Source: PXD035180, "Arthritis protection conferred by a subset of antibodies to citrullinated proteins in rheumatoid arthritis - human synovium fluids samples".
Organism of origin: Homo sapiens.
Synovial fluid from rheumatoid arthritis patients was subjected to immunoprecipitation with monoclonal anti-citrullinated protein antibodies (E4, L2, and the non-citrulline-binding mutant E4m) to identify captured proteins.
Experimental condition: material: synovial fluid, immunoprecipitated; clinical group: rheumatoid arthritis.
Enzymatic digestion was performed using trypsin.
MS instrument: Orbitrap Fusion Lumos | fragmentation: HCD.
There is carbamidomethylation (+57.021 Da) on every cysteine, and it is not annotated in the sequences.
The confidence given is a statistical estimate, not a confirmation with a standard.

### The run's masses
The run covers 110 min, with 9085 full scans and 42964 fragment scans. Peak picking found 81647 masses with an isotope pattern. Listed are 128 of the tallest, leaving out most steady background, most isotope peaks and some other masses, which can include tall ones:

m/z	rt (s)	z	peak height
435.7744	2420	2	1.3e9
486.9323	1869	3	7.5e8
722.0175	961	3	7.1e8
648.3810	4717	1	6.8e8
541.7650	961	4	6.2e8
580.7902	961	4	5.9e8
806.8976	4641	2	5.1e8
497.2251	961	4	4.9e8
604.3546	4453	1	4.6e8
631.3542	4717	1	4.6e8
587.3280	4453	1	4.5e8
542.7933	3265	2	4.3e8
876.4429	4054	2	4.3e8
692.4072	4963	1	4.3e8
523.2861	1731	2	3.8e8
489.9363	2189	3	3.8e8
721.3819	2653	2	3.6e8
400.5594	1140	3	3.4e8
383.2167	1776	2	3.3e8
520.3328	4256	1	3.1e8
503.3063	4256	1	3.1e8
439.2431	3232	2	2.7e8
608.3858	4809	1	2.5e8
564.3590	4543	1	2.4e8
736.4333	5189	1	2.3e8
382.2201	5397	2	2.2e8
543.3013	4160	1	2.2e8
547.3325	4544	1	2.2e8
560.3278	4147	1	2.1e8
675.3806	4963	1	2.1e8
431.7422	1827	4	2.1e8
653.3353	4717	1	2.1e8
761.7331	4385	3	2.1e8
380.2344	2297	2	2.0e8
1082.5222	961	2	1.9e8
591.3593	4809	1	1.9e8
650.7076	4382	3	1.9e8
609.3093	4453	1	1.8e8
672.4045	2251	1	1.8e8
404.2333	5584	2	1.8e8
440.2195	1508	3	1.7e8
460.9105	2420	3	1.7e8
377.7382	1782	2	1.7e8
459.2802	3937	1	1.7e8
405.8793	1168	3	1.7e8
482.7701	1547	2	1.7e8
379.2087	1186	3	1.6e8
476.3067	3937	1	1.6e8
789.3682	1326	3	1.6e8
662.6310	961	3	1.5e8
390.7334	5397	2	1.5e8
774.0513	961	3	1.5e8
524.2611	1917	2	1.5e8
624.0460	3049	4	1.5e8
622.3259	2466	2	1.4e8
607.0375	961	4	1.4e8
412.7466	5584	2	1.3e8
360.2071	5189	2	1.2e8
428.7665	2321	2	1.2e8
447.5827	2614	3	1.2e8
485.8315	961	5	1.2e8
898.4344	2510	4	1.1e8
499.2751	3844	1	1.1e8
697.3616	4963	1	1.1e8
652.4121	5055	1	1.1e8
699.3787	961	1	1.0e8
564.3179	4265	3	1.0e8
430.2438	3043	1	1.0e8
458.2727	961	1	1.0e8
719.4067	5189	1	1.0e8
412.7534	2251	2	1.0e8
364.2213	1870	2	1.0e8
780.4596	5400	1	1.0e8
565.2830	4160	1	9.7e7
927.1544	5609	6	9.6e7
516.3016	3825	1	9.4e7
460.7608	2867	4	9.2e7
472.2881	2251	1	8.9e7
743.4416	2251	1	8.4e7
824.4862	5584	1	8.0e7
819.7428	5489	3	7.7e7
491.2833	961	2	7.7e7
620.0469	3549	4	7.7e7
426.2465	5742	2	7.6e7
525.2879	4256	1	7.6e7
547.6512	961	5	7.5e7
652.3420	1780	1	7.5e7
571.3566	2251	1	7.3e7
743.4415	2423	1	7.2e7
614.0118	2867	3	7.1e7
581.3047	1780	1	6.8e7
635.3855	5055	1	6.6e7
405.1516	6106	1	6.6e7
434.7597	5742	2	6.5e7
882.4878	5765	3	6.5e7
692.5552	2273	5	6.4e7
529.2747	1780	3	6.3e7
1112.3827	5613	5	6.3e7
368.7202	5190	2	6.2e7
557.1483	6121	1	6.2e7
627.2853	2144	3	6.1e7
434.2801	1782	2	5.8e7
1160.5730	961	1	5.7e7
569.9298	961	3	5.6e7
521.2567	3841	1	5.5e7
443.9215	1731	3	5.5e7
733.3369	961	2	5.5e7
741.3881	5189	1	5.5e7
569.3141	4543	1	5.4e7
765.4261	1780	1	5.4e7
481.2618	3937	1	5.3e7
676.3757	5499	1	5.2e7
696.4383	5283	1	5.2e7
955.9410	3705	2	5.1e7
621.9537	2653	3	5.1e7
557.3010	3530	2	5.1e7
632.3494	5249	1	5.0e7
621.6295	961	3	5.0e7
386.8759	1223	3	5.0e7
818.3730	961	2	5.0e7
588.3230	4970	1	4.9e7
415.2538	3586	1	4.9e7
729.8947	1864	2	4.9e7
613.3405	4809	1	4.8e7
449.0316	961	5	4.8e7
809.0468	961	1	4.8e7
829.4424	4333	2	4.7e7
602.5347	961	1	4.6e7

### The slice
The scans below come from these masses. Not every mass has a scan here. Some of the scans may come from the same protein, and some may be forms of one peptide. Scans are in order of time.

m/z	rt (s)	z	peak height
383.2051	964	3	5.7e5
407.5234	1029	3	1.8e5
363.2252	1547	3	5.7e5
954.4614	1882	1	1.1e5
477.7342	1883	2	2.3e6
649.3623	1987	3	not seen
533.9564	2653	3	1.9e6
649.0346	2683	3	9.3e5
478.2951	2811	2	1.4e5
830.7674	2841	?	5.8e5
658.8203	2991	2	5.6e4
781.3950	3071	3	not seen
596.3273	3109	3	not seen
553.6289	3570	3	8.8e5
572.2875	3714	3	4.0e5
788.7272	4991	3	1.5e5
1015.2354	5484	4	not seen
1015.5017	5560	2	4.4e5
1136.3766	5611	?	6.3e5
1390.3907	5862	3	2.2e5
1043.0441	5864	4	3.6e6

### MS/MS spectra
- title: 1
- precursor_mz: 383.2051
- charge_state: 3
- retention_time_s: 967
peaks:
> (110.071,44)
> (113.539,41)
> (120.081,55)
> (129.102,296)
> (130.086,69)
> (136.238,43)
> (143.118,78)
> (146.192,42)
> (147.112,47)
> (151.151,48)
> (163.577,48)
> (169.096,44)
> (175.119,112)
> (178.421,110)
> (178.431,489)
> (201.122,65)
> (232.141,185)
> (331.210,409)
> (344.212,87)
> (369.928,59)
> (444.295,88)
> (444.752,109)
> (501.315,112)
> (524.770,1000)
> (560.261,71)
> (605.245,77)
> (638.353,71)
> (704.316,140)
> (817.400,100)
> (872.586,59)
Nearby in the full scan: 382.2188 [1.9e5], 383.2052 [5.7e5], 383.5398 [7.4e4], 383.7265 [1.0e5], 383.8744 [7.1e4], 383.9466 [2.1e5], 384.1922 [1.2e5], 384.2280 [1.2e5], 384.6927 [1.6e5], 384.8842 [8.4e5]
Peak annotations: y1 = 175.119, y2 = 232.141, y3 = 331.210, y4 = 444.295, y5 = 501.315, y9++ = 444.752, y10++ = 524.770, b5 = 560.261, b7 = 704.316, b8 = 817.400
Top hit: VCRSGSGLVGR (99%)
Source protein: Clusterin (CLU, P10909)

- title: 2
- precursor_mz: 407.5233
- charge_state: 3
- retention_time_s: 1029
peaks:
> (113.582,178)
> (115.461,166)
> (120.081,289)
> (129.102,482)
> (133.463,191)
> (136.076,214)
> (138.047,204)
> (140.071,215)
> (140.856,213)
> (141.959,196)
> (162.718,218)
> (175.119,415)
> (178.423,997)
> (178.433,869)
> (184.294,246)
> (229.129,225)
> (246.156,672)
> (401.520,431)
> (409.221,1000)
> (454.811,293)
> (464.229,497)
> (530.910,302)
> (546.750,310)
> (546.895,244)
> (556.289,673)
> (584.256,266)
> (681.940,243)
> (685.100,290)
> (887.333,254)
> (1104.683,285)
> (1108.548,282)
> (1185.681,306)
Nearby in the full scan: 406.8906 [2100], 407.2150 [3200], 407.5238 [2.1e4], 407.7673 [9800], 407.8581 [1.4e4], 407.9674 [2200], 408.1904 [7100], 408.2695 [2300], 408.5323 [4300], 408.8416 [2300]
Peak annotations: y1 = 175.119, y2 = 246.156, y3 = 409.221, y4 = 556.289, y8++ = 546.750, y2-NH3 = 229.129, parent-H2O+++ = 401.520, immonium F = 120.081, immonium Y = 136.076
Top hit: QTCM(+15.99)KFYAR (99%)
Source protein: Clusterin (CLU, P10909)

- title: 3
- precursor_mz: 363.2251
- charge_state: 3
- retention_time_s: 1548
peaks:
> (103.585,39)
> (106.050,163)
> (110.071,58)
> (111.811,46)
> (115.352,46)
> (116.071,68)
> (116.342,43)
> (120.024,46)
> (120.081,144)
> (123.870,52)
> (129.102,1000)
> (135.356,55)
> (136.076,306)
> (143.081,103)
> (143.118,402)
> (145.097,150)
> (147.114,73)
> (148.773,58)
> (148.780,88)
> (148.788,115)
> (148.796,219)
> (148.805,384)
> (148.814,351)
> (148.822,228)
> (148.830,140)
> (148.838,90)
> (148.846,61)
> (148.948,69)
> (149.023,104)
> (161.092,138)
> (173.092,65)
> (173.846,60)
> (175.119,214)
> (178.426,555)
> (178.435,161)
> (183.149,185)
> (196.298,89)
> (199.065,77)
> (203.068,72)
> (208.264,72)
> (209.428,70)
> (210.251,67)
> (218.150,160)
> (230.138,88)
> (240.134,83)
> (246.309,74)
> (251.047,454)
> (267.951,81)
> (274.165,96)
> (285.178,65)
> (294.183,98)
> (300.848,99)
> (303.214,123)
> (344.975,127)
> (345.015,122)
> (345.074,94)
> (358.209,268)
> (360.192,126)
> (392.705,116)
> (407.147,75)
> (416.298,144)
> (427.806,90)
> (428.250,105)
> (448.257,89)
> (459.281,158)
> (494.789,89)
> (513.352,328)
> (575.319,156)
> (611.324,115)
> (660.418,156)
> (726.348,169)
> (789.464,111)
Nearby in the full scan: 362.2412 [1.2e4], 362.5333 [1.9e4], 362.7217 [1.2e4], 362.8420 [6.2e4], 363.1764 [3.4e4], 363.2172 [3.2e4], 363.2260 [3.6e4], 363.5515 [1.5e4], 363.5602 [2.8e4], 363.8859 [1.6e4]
Peak annotations: y1 = 175.119, y2 = 303.214, y3 = 416.298, y4 = 513.352, y5 = 660.418, y6 = 789.464, y7++ = 459.281, b4 = 428.250, b5 = 575.319, a2 = 143.118, immonium F = 120.081
Top hit: GLKEFPIKR (99%)
Source protein: Protein-arginine deiminase type-4 (PADI4, Q9UM07)

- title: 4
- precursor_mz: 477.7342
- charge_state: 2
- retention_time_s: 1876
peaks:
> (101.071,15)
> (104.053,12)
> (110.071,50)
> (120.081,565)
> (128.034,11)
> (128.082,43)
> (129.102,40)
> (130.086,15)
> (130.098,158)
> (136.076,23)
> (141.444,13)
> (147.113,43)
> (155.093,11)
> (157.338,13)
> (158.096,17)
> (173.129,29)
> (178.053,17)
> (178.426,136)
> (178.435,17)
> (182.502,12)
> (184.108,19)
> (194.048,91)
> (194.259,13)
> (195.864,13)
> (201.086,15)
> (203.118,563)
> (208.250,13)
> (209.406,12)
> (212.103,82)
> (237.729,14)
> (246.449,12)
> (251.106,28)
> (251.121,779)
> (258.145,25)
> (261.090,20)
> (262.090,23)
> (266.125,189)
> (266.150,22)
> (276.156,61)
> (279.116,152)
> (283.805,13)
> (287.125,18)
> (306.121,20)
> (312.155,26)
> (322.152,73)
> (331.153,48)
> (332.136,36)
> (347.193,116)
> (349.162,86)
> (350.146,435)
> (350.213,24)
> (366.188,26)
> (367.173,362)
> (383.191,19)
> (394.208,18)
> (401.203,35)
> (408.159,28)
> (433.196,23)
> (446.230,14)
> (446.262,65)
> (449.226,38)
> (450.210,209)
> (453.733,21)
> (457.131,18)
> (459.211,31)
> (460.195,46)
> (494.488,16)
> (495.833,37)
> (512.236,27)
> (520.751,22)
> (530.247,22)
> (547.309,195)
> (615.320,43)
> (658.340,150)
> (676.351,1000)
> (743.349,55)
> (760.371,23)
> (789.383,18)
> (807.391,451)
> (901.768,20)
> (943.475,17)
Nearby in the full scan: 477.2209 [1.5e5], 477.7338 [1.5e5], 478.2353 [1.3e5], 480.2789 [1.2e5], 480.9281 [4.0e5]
Peak annotations: y1 = 147.113, y2 = 276.156, y3 = 347.193, y4 = 446.262, y5 = 547.309, y6 = 676.351, y7 = 807.391, b2 = 279.116, b3 = 408.159, y1-H2O = 129.102, y1-NH3 = 130.086, y2-H2O = 258.145, y6-H2O = 658.340, y7-H2O = 789.383, a2 = 251.121, int. AE = 201.086, int. ME = 261.090, int. ETVA = 401.203, immonium M = 104.053, immonium F = 120.081
Top hit: FMETVAEK (99%)
Source protein: Clusterin (CLU, P10909)

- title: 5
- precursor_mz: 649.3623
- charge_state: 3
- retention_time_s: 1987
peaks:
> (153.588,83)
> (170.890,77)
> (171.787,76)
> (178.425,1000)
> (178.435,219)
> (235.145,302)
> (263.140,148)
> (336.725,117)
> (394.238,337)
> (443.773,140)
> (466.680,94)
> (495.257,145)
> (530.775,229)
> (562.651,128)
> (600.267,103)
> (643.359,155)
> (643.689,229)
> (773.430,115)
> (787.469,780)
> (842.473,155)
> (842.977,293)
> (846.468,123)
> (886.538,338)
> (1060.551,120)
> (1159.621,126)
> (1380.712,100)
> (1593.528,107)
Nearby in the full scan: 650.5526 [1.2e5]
Peak annotations: y6++ = 336.725, y7 = 787.469, y7++ = 394.238, y8 = 886.538, y8++ = 443.773, y15++ = 842.473, b2 = 263.140, b8++ = 495.257, b9 = 1060.551, b9++ = 530.775, b10 = 1159.621, a2 = 235.145, parent-H2O+++ = 643.359, parent-NH3+++ = 643.689, y15++ M+1 = 842.977
Top hit: YVNKEIQNAVN(+0.98)GVKQIK (75%)
Source protein: Clusterin (CLU, P10909), if the peptide is right

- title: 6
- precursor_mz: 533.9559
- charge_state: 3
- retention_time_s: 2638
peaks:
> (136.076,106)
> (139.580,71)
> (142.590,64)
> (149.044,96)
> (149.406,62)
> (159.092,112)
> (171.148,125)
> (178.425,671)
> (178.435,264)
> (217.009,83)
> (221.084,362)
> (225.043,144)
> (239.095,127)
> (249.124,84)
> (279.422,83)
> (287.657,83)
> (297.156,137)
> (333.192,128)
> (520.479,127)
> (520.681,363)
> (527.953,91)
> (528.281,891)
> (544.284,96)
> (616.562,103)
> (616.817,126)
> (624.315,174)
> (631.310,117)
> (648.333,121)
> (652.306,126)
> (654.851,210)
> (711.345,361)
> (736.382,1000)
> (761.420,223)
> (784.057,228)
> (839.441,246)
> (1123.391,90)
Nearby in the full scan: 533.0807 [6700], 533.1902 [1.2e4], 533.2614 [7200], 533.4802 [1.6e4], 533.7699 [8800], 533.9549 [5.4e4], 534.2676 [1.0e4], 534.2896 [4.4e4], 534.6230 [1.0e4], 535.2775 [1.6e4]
Peak annotations: y2 = 333.192, y4 = 624.315, y5 = 711.345, y6 = 839.441, y10++ = 654.851, y11++ = 736.382, b5 = 648.333, b6 = 761.420, b5-NH3 = 631.310, parent-H2O+++ = 527.953, parent-NH3+++ = 528.281, immonium Y = 136.076, immonium W = 159.092
Top hit: KYNELLKSYQWK (99%)
Source protein: Clusterin (CLU, P10909)

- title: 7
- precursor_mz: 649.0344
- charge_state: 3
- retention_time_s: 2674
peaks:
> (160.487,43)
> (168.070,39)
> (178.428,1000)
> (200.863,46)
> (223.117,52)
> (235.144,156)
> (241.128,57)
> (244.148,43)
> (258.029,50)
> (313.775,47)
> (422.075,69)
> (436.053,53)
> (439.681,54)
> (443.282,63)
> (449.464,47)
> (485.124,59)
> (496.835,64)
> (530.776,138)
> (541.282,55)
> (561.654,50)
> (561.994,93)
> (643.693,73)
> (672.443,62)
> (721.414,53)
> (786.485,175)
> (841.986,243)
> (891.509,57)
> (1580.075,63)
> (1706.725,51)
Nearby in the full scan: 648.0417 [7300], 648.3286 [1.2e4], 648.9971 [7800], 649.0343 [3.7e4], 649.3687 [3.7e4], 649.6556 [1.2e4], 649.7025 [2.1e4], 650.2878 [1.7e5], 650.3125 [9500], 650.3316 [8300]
Peak annotations: y6 = 672.443, y7 = 786.485, y8++ = 443.282, y15++ = 841.986, y15+++ = 561.654, b9++ = 530.776, a2 = 235.144, y15+++ M+1 = 561.994
Top hit: YVNKEIQNAVNGVKQIK (90%)
Source protein: Clusterin (CLU, P10909)

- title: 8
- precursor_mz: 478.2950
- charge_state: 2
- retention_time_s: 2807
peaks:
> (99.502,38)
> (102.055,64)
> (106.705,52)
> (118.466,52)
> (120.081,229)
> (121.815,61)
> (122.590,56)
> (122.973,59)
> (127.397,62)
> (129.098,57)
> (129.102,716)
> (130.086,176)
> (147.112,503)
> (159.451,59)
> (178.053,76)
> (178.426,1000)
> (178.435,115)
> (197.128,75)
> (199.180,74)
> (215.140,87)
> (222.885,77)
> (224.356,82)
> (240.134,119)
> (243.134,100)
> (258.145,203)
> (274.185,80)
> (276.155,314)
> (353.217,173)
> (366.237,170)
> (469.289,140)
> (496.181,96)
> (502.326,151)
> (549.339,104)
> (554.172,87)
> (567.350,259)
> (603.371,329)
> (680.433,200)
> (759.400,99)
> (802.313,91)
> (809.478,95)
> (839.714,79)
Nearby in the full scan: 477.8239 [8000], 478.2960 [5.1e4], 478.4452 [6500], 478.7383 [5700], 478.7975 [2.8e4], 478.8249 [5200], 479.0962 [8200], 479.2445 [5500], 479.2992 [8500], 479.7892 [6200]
Peak annotations: y1 = 147.112, y2 = 276.155, y4 = 502.326, y5 = 603.371, y6++ = 366.237, b3 = 353.217, b5 = 567.350, b6 = 680.433, b7 = 809.478, y1-H2O = 129.102, y1-NH3 = 130.086, y2-H2O = 258.145, b5-H2O = 549.339, a2 = 197.128, parent-H2O++ = 469.289, int. TL = 215.140, int. IE = 243.134, immonium E = 102.055
Top hit: (-17.03)-QIKTLIEK (99%)
Source protein: Clusterin (CLU, P10909)

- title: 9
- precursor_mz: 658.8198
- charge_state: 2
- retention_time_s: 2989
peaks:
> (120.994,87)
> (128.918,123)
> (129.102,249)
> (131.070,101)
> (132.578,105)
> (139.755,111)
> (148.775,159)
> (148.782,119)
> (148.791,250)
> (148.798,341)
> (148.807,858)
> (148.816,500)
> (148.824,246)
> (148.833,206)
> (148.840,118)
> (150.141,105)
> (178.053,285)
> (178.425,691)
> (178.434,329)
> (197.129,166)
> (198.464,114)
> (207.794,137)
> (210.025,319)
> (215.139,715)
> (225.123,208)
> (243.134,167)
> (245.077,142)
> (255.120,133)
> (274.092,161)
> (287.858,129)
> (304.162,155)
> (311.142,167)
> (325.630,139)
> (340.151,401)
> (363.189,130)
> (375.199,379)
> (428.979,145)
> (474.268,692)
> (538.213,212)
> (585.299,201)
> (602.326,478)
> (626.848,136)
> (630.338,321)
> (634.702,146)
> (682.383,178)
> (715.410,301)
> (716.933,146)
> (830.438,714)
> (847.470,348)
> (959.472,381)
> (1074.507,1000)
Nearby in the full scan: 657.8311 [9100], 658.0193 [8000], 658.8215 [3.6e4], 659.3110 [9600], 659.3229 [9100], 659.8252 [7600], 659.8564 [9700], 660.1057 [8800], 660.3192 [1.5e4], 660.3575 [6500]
Peak annotations: y2 = 304.162, y3 = 375.199, y4 = 474.268, y5 = 602.326, y6 = 715.410, y7 = 830.438, y8 = 959.472, y9 = 1074.507, b2 = 243.134, y5-NH3 = 585.299, b2-H2O = 225.123, b3-H2O = 340.151, a2 = 215.139, int. DE = 245.077
Top hit: ELDES(+27.99)LQVAER (90%)
Source protein: Clusterin (CLU, P10909)

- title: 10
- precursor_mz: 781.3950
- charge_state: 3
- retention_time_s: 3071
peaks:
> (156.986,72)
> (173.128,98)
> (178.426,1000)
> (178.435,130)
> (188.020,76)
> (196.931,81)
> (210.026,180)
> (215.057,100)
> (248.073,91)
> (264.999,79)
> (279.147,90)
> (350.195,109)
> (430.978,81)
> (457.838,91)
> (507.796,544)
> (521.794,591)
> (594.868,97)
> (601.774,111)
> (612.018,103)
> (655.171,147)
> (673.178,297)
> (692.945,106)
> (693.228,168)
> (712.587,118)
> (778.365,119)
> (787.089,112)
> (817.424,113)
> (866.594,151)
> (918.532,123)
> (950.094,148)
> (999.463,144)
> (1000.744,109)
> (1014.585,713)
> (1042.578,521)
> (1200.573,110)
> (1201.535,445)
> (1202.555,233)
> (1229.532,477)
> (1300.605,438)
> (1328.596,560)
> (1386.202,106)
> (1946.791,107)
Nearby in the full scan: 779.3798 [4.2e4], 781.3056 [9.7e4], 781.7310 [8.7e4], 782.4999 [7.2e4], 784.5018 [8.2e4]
Peak annotations: none made
Top hit: no confident match

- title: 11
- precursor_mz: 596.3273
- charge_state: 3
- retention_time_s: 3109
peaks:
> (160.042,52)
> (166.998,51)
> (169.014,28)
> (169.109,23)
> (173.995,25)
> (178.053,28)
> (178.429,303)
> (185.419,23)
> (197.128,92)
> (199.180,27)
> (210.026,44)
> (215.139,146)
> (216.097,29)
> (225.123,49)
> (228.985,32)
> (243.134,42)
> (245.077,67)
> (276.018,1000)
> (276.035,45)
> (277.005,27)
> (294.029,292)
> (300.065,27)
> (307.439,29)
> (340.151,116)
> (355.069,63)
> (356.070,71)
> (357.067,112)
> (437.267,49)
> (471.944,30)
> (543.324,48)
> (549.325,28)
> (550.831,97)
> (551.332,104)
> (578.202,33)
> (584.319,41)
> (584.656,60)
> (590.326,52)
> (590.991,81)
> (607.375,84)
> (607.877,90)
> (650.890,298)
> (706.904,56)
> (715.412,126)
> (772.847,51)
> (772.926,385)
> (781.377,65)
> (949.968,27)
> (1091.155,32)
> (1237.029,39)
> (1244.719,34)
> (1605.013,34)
Peak annotations: y7++ = 437.267, y9++ = 550.831, y10++ = 607.375, y11++ = 650.890, y12++ = 715.412, y13++ = 772.926, b2 = 243.134, y12-NH3++ = 706.904, b2-H2O = 225.123, b3-H2O = 340.151, a2 = 215.139, parent-H2O+++ = 590.326, y9++ M+1 = 551.332, y10++ M+1 = 607.877
Top hit: ELDESLQVAERLTRK (90%)
Source protein: Clusterin (CLU, P10909)

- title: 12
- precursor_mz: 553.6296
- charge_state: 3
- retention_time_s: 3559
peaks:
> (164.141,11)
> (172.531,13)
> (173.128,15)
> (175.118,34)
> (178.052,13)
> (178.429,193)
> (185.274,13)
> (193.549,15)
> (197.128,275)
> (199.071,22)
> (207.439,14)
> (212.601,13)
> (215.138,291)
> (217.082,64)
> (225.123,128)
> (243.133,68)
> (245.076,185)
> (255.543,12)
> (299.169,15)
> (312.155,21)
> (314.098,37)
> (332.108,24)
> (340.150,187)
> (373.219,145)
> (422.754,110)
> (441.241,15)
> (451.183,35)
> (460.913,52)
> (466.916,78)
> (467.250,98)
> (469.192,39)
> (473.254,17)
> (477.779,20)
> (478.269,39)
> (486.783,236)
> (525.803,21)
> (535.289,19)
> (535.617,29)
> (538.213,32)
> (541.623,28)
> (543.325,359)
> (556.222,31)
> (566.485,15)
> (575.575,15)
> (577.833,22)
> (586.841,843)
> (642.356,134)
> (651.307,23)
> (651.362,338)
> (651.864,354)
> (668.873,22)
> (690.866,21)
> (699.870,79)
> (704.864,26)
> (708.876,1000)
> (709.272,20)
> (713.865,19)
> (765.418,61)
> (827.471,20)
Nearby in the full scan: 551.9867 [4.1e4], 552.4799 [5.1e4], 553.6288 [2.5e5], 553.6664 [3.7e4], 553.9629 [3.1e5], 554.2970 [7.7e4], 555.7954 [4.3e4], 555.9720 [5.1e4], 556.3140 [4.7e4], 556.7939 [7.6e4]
Against scan 11, the neutral mass is about 128.09 Da lighter. Shared peaks include scan 11's b2. Shifted by that mass, divided by the ion's charge: scan 11's y7++ to 373.219 (y6++ here), y9++ to 486.783 (y8++ here), y10++ to 543.325 (y9++ here), y11++ to 586.841 (y10++ here), y12++ to 651.362 (y11++ here).
Peak annotations: y1 = 175.118, y6++ = 373.219, y7++ = 422.754, y8++ = 486.783, y9++ = 543.325, y10++ = 586.841, y11++ = 651.362, y12++ = 708.876, y13++ = 765.418, b2 = 243.133, y7-NH3 = 827.471, y8-H2O++ = 477.779, y8-NH3++ = 478.269, y10-H2O++ = 577.833, y11-H2O++ = 642.356, y12-H2O++ = 699.870, b2-H2O = 225.123, b3-H2O = 340.150, b4-H2O = 469.192, b5-H2O = 556.222, a2 = 215.138, int. ES-H2O = 199.071, int. ES = 217.082, int. DE = 245.076, int. QVA = 299.169, int. DES-H2O = 314.098, int. DES = 332.108, y11++ M+1 = 651.864
Top hit: ELDESLQVAERLTR (99%)
Source protein: Clusterin (CLU, P10909)

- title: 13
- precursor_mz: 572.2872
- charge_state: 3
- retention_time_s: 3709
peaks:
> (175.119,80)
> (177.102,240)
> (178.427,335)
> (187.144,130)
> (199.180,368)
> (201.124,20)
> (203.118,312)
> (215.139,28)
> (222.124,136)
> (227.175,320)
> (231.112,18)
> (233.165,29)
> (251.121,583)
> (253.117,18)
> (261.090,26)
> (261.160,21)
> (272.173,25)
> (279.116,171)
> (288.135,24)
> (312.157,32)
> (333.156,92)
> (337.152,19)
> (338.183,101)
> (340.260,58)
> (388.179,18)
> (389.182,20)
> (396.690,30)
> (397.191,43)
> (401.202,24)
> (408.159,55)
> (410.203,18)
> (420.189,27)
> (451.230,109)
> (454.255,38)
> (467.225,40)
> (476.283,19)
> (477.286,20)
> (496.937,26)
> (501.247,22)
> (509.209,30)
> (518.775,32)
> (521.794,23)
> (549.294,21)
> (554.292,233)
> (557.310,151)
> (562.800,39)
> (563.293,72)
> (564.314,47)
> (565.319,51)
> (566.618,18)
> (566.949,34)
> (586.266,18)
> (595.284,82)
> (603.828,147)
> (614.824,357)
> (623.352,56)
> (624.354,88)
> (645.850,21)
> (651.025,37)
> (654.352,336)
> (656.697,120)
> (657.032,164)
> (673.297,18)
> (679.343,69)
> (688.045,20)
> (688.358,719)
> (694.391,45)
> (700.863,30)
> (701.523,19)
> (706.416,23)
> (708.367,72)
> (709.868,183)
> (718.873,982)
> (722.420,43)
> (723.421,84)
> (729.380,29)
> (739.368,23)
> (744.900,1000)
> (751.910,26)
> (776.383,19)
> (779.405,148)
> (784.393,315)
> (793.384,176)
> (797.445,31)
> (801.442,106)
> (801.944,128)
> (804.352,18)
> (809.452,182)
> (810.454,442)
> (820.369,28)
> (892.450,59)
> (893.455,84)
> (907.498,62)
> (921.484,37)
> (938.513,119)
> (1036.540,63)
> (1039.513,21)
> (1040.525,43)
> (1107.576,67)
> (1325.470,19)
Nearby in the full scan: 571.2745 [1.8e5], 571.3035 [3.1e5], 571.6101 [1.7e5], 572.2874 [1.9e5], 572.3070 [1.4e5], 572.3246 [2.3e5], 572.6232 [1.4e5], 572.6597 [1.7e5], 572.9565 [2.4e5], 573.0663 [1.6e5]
Against scan 4, the neutral mass is about 760.39 Da heavier. Shared peaks include that scan's b2 and b3. Moved by the same mass: scan 4's y1 to 907.498 (y7 here), y2 to 1036.540 (y8 here), y3 to 1107.576 (y9 here).
Peak annotations: y1 = 175.119, y2 = 338.183, y3 = 467.225, y4 = 595.284, y5 = 708.367, y6 = 779.405, y7 = 907.498, y7++ = 454.255, y8 = 1036.540, y8++ = 518.775, y9 = 1107.576, y9++ = 554.292, y10++ = 603.828, y11++ = 654.352, y12++ = 718.873, y13++ = 784.393, b2 = 279.116, b3 = 408.159, b4 = 509.209, y12-H2O++ = 709.868, a2 = 251.121, int. ETVA = 401.202
Top hit: FMETVAEKALQEYR (99%)
Source protein: Clusterin (CLU, P10909)

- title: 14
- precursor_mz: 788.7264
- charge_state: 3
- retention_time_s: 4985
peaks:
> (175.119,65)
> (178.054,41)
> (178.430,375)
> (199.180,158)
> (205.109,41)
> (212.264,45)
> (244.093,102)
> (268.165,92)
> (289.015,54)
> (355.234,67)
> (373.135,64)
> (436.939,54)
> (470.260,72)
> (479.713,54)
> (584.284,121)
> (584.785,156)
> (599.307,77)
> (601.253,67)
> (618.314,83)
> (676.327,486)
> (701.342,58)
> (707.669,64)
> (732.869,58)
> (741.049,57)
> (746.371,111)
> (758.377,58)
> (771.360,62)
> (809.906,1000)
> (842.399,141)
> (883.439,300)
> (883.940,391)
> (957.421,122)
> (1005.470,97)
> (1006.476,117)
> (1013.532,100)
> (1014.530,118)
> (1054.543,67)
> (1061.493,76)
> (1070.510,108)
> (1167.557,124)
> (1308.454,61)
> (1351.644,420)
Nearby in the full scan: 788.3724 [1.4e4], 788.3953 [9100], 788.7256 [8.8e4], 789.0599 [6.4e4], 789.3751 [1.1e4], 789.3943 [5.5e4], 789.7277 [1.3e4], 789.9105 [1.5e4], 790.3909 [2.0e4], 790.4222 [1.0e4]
Peak annotations: y1 = 175.119, y4 = 601.253, y6 = 771.360, y7 = 842.399, y8 = 957.421, y9 = 1070.510, y10 = 1167.557, y10++ = 584.284, y12 = 1351.644, y12++ = 676.327, y13++ = 732.869, y15++ = 809.906, y16++ = 883.439, y18++ = 1005.470, b3 = 355.234, b4 = 470.260, b5 = 599.307, b6 = 746.371, b9 = 1013.532, a2 = 199.180, int. QD = 244.093, int. PGI = 268.165, int. QDE = 373.135, y10++ M+1 = 584.785, y16++ M+1 = 883.940, b9 M+1 = 1014.530
Top hit: LLQDEFPGIPSPLDAAVECHR (99%)
Source protein: Hemopexin (HPX, P02790)

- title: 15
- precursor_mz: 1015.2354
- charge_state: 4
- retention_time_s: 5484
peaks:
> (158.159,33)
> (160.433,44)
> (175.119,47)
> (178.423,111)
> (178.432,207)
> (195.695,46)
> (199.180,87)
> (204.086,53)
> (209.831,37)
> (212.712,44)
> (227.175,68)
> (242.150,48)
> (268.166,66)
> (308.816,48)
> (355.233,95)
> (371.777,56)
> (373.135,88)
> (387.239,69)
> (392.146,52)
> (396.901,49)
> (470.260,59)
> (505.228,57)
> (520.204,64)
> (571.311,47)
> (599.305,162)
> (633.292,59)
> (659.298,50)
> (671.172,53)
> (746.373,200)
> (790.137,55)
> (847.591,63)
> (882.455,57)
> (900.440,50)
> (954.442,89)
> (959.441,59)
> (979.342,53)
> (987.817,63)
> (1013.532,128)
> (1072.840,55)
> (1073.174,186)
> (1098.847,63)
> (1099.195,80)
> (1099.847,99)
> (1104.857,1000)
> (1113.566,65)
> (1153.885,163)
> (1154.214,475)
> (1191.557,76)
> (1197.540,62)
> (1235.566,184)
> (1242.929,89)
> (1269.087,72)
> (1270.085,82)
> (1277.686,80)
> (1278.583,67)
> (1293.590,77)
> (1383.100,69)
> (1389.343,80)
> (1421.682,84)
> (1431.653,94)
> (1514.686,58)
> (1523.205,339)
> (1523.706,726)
Compared with scan 14, this peptide measures about 1693.76 Da heavier. Shared peaks include scan 14's b3, b4, b5, b6, b9 and y1. Moved by the same mass, divided by the ion's charge: that scan's y12++ to 1523.205 (y27++ here).
Peak annotations: y1 = 175.119, y7 = 882.455, y20++ = 1197.540, y25+++ = 954.442, y27++ = 1523.205, y30+++ = 1104.857, y31+++ = 1153.885, b2 = 227.175, b3 = 355.233, b4 = 470.260, b5 = 599.305, b6 = 746.373, b8 = 900.440, b9 = 1013.532, y27-NH3++ = 1514.686, a2 = 199.180, a5 = 571.311, int. AAV = 242.150, int. PGI = 268.166, int. QDE = 373.135, int. DEF = 392.146, int. QDEF = 520.204, y31+++ M+1 = 1154.214, y27++ M+1 = 1523.706
Top hit: LLQDEFPGIPSPLDAAVECHRGECQAEGVLFFQGDR (90%)
Source protein: Hemopexin (HPX, P02790)

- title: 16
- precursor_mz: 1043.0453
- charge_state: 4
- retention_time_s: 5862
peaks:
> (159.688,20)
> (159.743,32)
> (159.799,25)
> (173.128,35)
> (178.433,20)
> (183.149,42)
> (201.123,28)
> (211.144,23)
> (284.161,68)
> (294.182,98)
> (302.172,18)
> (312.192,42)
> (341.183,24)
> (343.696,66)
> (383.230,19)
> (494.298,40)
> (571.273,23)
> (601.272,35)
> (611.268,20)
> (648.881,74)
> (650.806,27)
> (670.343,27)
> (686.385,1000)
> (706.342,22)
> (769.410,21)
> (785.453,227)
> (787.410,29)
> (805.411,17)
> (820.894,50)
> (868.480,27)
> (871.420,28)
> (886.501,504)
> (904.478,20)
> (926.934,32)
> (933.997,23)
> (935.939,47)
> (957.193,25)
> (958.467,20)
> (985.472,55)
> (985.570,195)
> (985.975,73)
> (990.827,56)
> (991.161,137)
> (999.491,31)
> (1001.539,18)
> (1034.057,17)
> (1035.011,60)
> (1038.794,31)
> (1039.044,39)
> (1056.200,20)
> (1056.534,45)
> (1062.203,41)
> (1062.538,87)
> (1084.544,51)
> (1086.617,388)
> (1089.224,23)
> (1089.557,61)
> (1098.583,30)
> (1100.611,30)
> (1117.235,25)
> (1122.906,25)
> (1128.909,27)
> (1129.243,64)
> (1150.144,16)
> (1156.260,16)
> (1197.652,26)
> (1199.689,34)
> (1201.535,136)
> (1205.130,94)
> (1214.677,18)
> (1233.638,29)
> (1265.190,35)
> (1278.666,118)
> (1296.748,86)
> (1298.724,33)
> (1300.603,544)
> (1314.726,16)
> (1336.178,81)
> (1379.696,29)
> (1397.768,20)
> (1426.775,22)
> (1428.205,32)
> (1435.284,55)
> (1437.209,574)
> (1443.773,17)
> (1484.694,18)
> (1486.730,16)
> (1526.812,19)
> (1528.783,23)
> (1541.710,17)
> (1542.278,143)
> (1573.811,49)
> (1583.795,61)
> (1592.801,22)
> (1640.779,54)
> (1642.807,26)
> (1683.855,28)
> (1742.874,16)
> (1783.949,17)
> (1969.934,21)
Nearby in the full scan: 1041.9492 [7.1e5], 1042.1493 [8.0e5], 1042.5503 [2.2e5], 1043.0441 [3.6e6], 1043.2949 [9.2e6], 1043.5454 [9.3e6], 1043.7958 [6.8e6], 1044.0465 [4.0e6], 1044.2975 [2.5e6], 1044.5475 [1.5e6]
Peak annotations: y6 = 686.385, y6++ = 343.696, y7 = 785.453, y8 = 886.501, y9 = 985.570, y10 = 1086.617, y12 = 1296.748, y12++ = 648.881, y20++ = 1100.611, y21++ = 1150.144, y22++ = 1214.677, y23++ = 1265.190, y24++ = 1314.726, y27++ = 1435.284, y27+++ = 957.193, b2 = 201.123, b3 = 302.172, b12 = 1201.535, b12++ = 601.272, b13 = 1300.603, b13++ = 650.806, b15 = 1484.694, b16 = 1541.710, b17 = 1640.779, b17++ = 820.894, b18++ = 871.420, b19++ = 935.939, b20 = 1969.934, b20++ = 985.472, b21++ = 1035.011, b22++ = 1084.544, b24++ = 1205.130, b25++ = 1278.666, b26++ = 1336.178, b27++ = 1379.696, b28++ = 1437.209, b28+++ = 958.467, b29+++ = 990.827, b30++ = 1542.278, b31++ = 1592.801, b31+++ = 1062.203, b33+++ = 1128.909, y27-NH3++ = 1426.775, b3-H2O = 284.161, b4-H2O = 383.230, b19-H2O++ = 926.934, b28-H2O++ = 1428.205, b31-H2O++ = 1583.795, b33-H2O++ = 1683.855, a2 = 173.128, parent-NH3++++ = 1038.794, int. PI-CO = 183.149, int. PI = 211.144, int. PIT-H2O = 294.182, int. PIT = 312.192, int. VPSG = 341.183, int. PSGVTE = 571.273, b20++ M+1 = 985.975, b29+++ M+1 = 991.161, parent-NH3++++ M+1 = 1039.044, b31+++ M+1 = 1062.538, b33+++ M+1 = 1129.243
Top hit: VTTVASHTSDSDVPSGVTEVVVKLFDSDPITVTVPVEVSR (99%)
Source protein: Clusterin (CLU, P10909)

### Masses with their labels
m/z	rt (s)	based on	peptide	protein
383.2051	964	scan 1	VCRSGSGLVGR	CLU
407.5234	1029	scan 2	QTCM(+15.99)KFYAR	CLU
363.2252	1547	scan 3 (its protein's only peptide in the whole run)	GLKEFPIKR	PADI4 (rests on one peptide)
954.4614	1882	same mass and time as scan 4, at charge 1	FMETVAEK	CLU
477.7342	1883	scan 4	FMETVAEK	CLU
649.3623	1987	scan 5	YVNKEIQNAVN(+0.98)GVKQIK (uncertain)	CLU, if the peptide is right
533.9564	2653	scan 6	KYNELLKSYQWK	CLU
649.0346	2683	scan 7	YVNKEIQNAVNGVKQIK	CLU
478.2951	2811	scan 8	(-17.03)-QIKTLIEK	CLU
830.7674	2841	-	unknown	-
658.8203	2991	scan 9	ELDES(+27.99)LQVAER	CLU
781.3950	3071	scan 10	unknown	-
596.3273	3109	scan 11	ELDESLQVAERLTRK	CLU
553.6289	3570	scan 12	ELDESLQVAERLTR	CLU
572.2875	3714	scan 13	FMETVAEKALQEYR	CLU
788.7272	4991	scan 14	LLQDEFPGIPSPLDAAVECHR	HPX
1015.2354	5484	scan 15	LLQDEFPGIPSPLDAAVECHRGECQAEGVLFFQGDR	HPX
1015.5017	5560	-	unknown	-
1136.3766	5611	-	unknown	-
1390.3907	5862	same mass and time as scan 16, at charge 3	VTTVASHTSDSDVPSGVTEVVVKLFDSDPITVTVPVEVSR	CLU
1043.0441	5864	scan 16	VTTVASHTSDSDVPSGVTEVVVKLFDSDPITVTVPVEVSR	CLU

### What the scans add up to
- Scans 1, 2, 4, 6, 7, 8, 9, 11, 12, 13 and 16: 11 peptides of Clusterin (CLU, P10909). These scans cover residues 41-62, 119-138, 326-351, 386-425 and 430-443 of its 449 residues. Scan 5 may belong here too.
- Scans 14 and 15: 2 peptides of Hemopexin (HPX, P02790). These scans cover residues 131-166 of its 462 residues.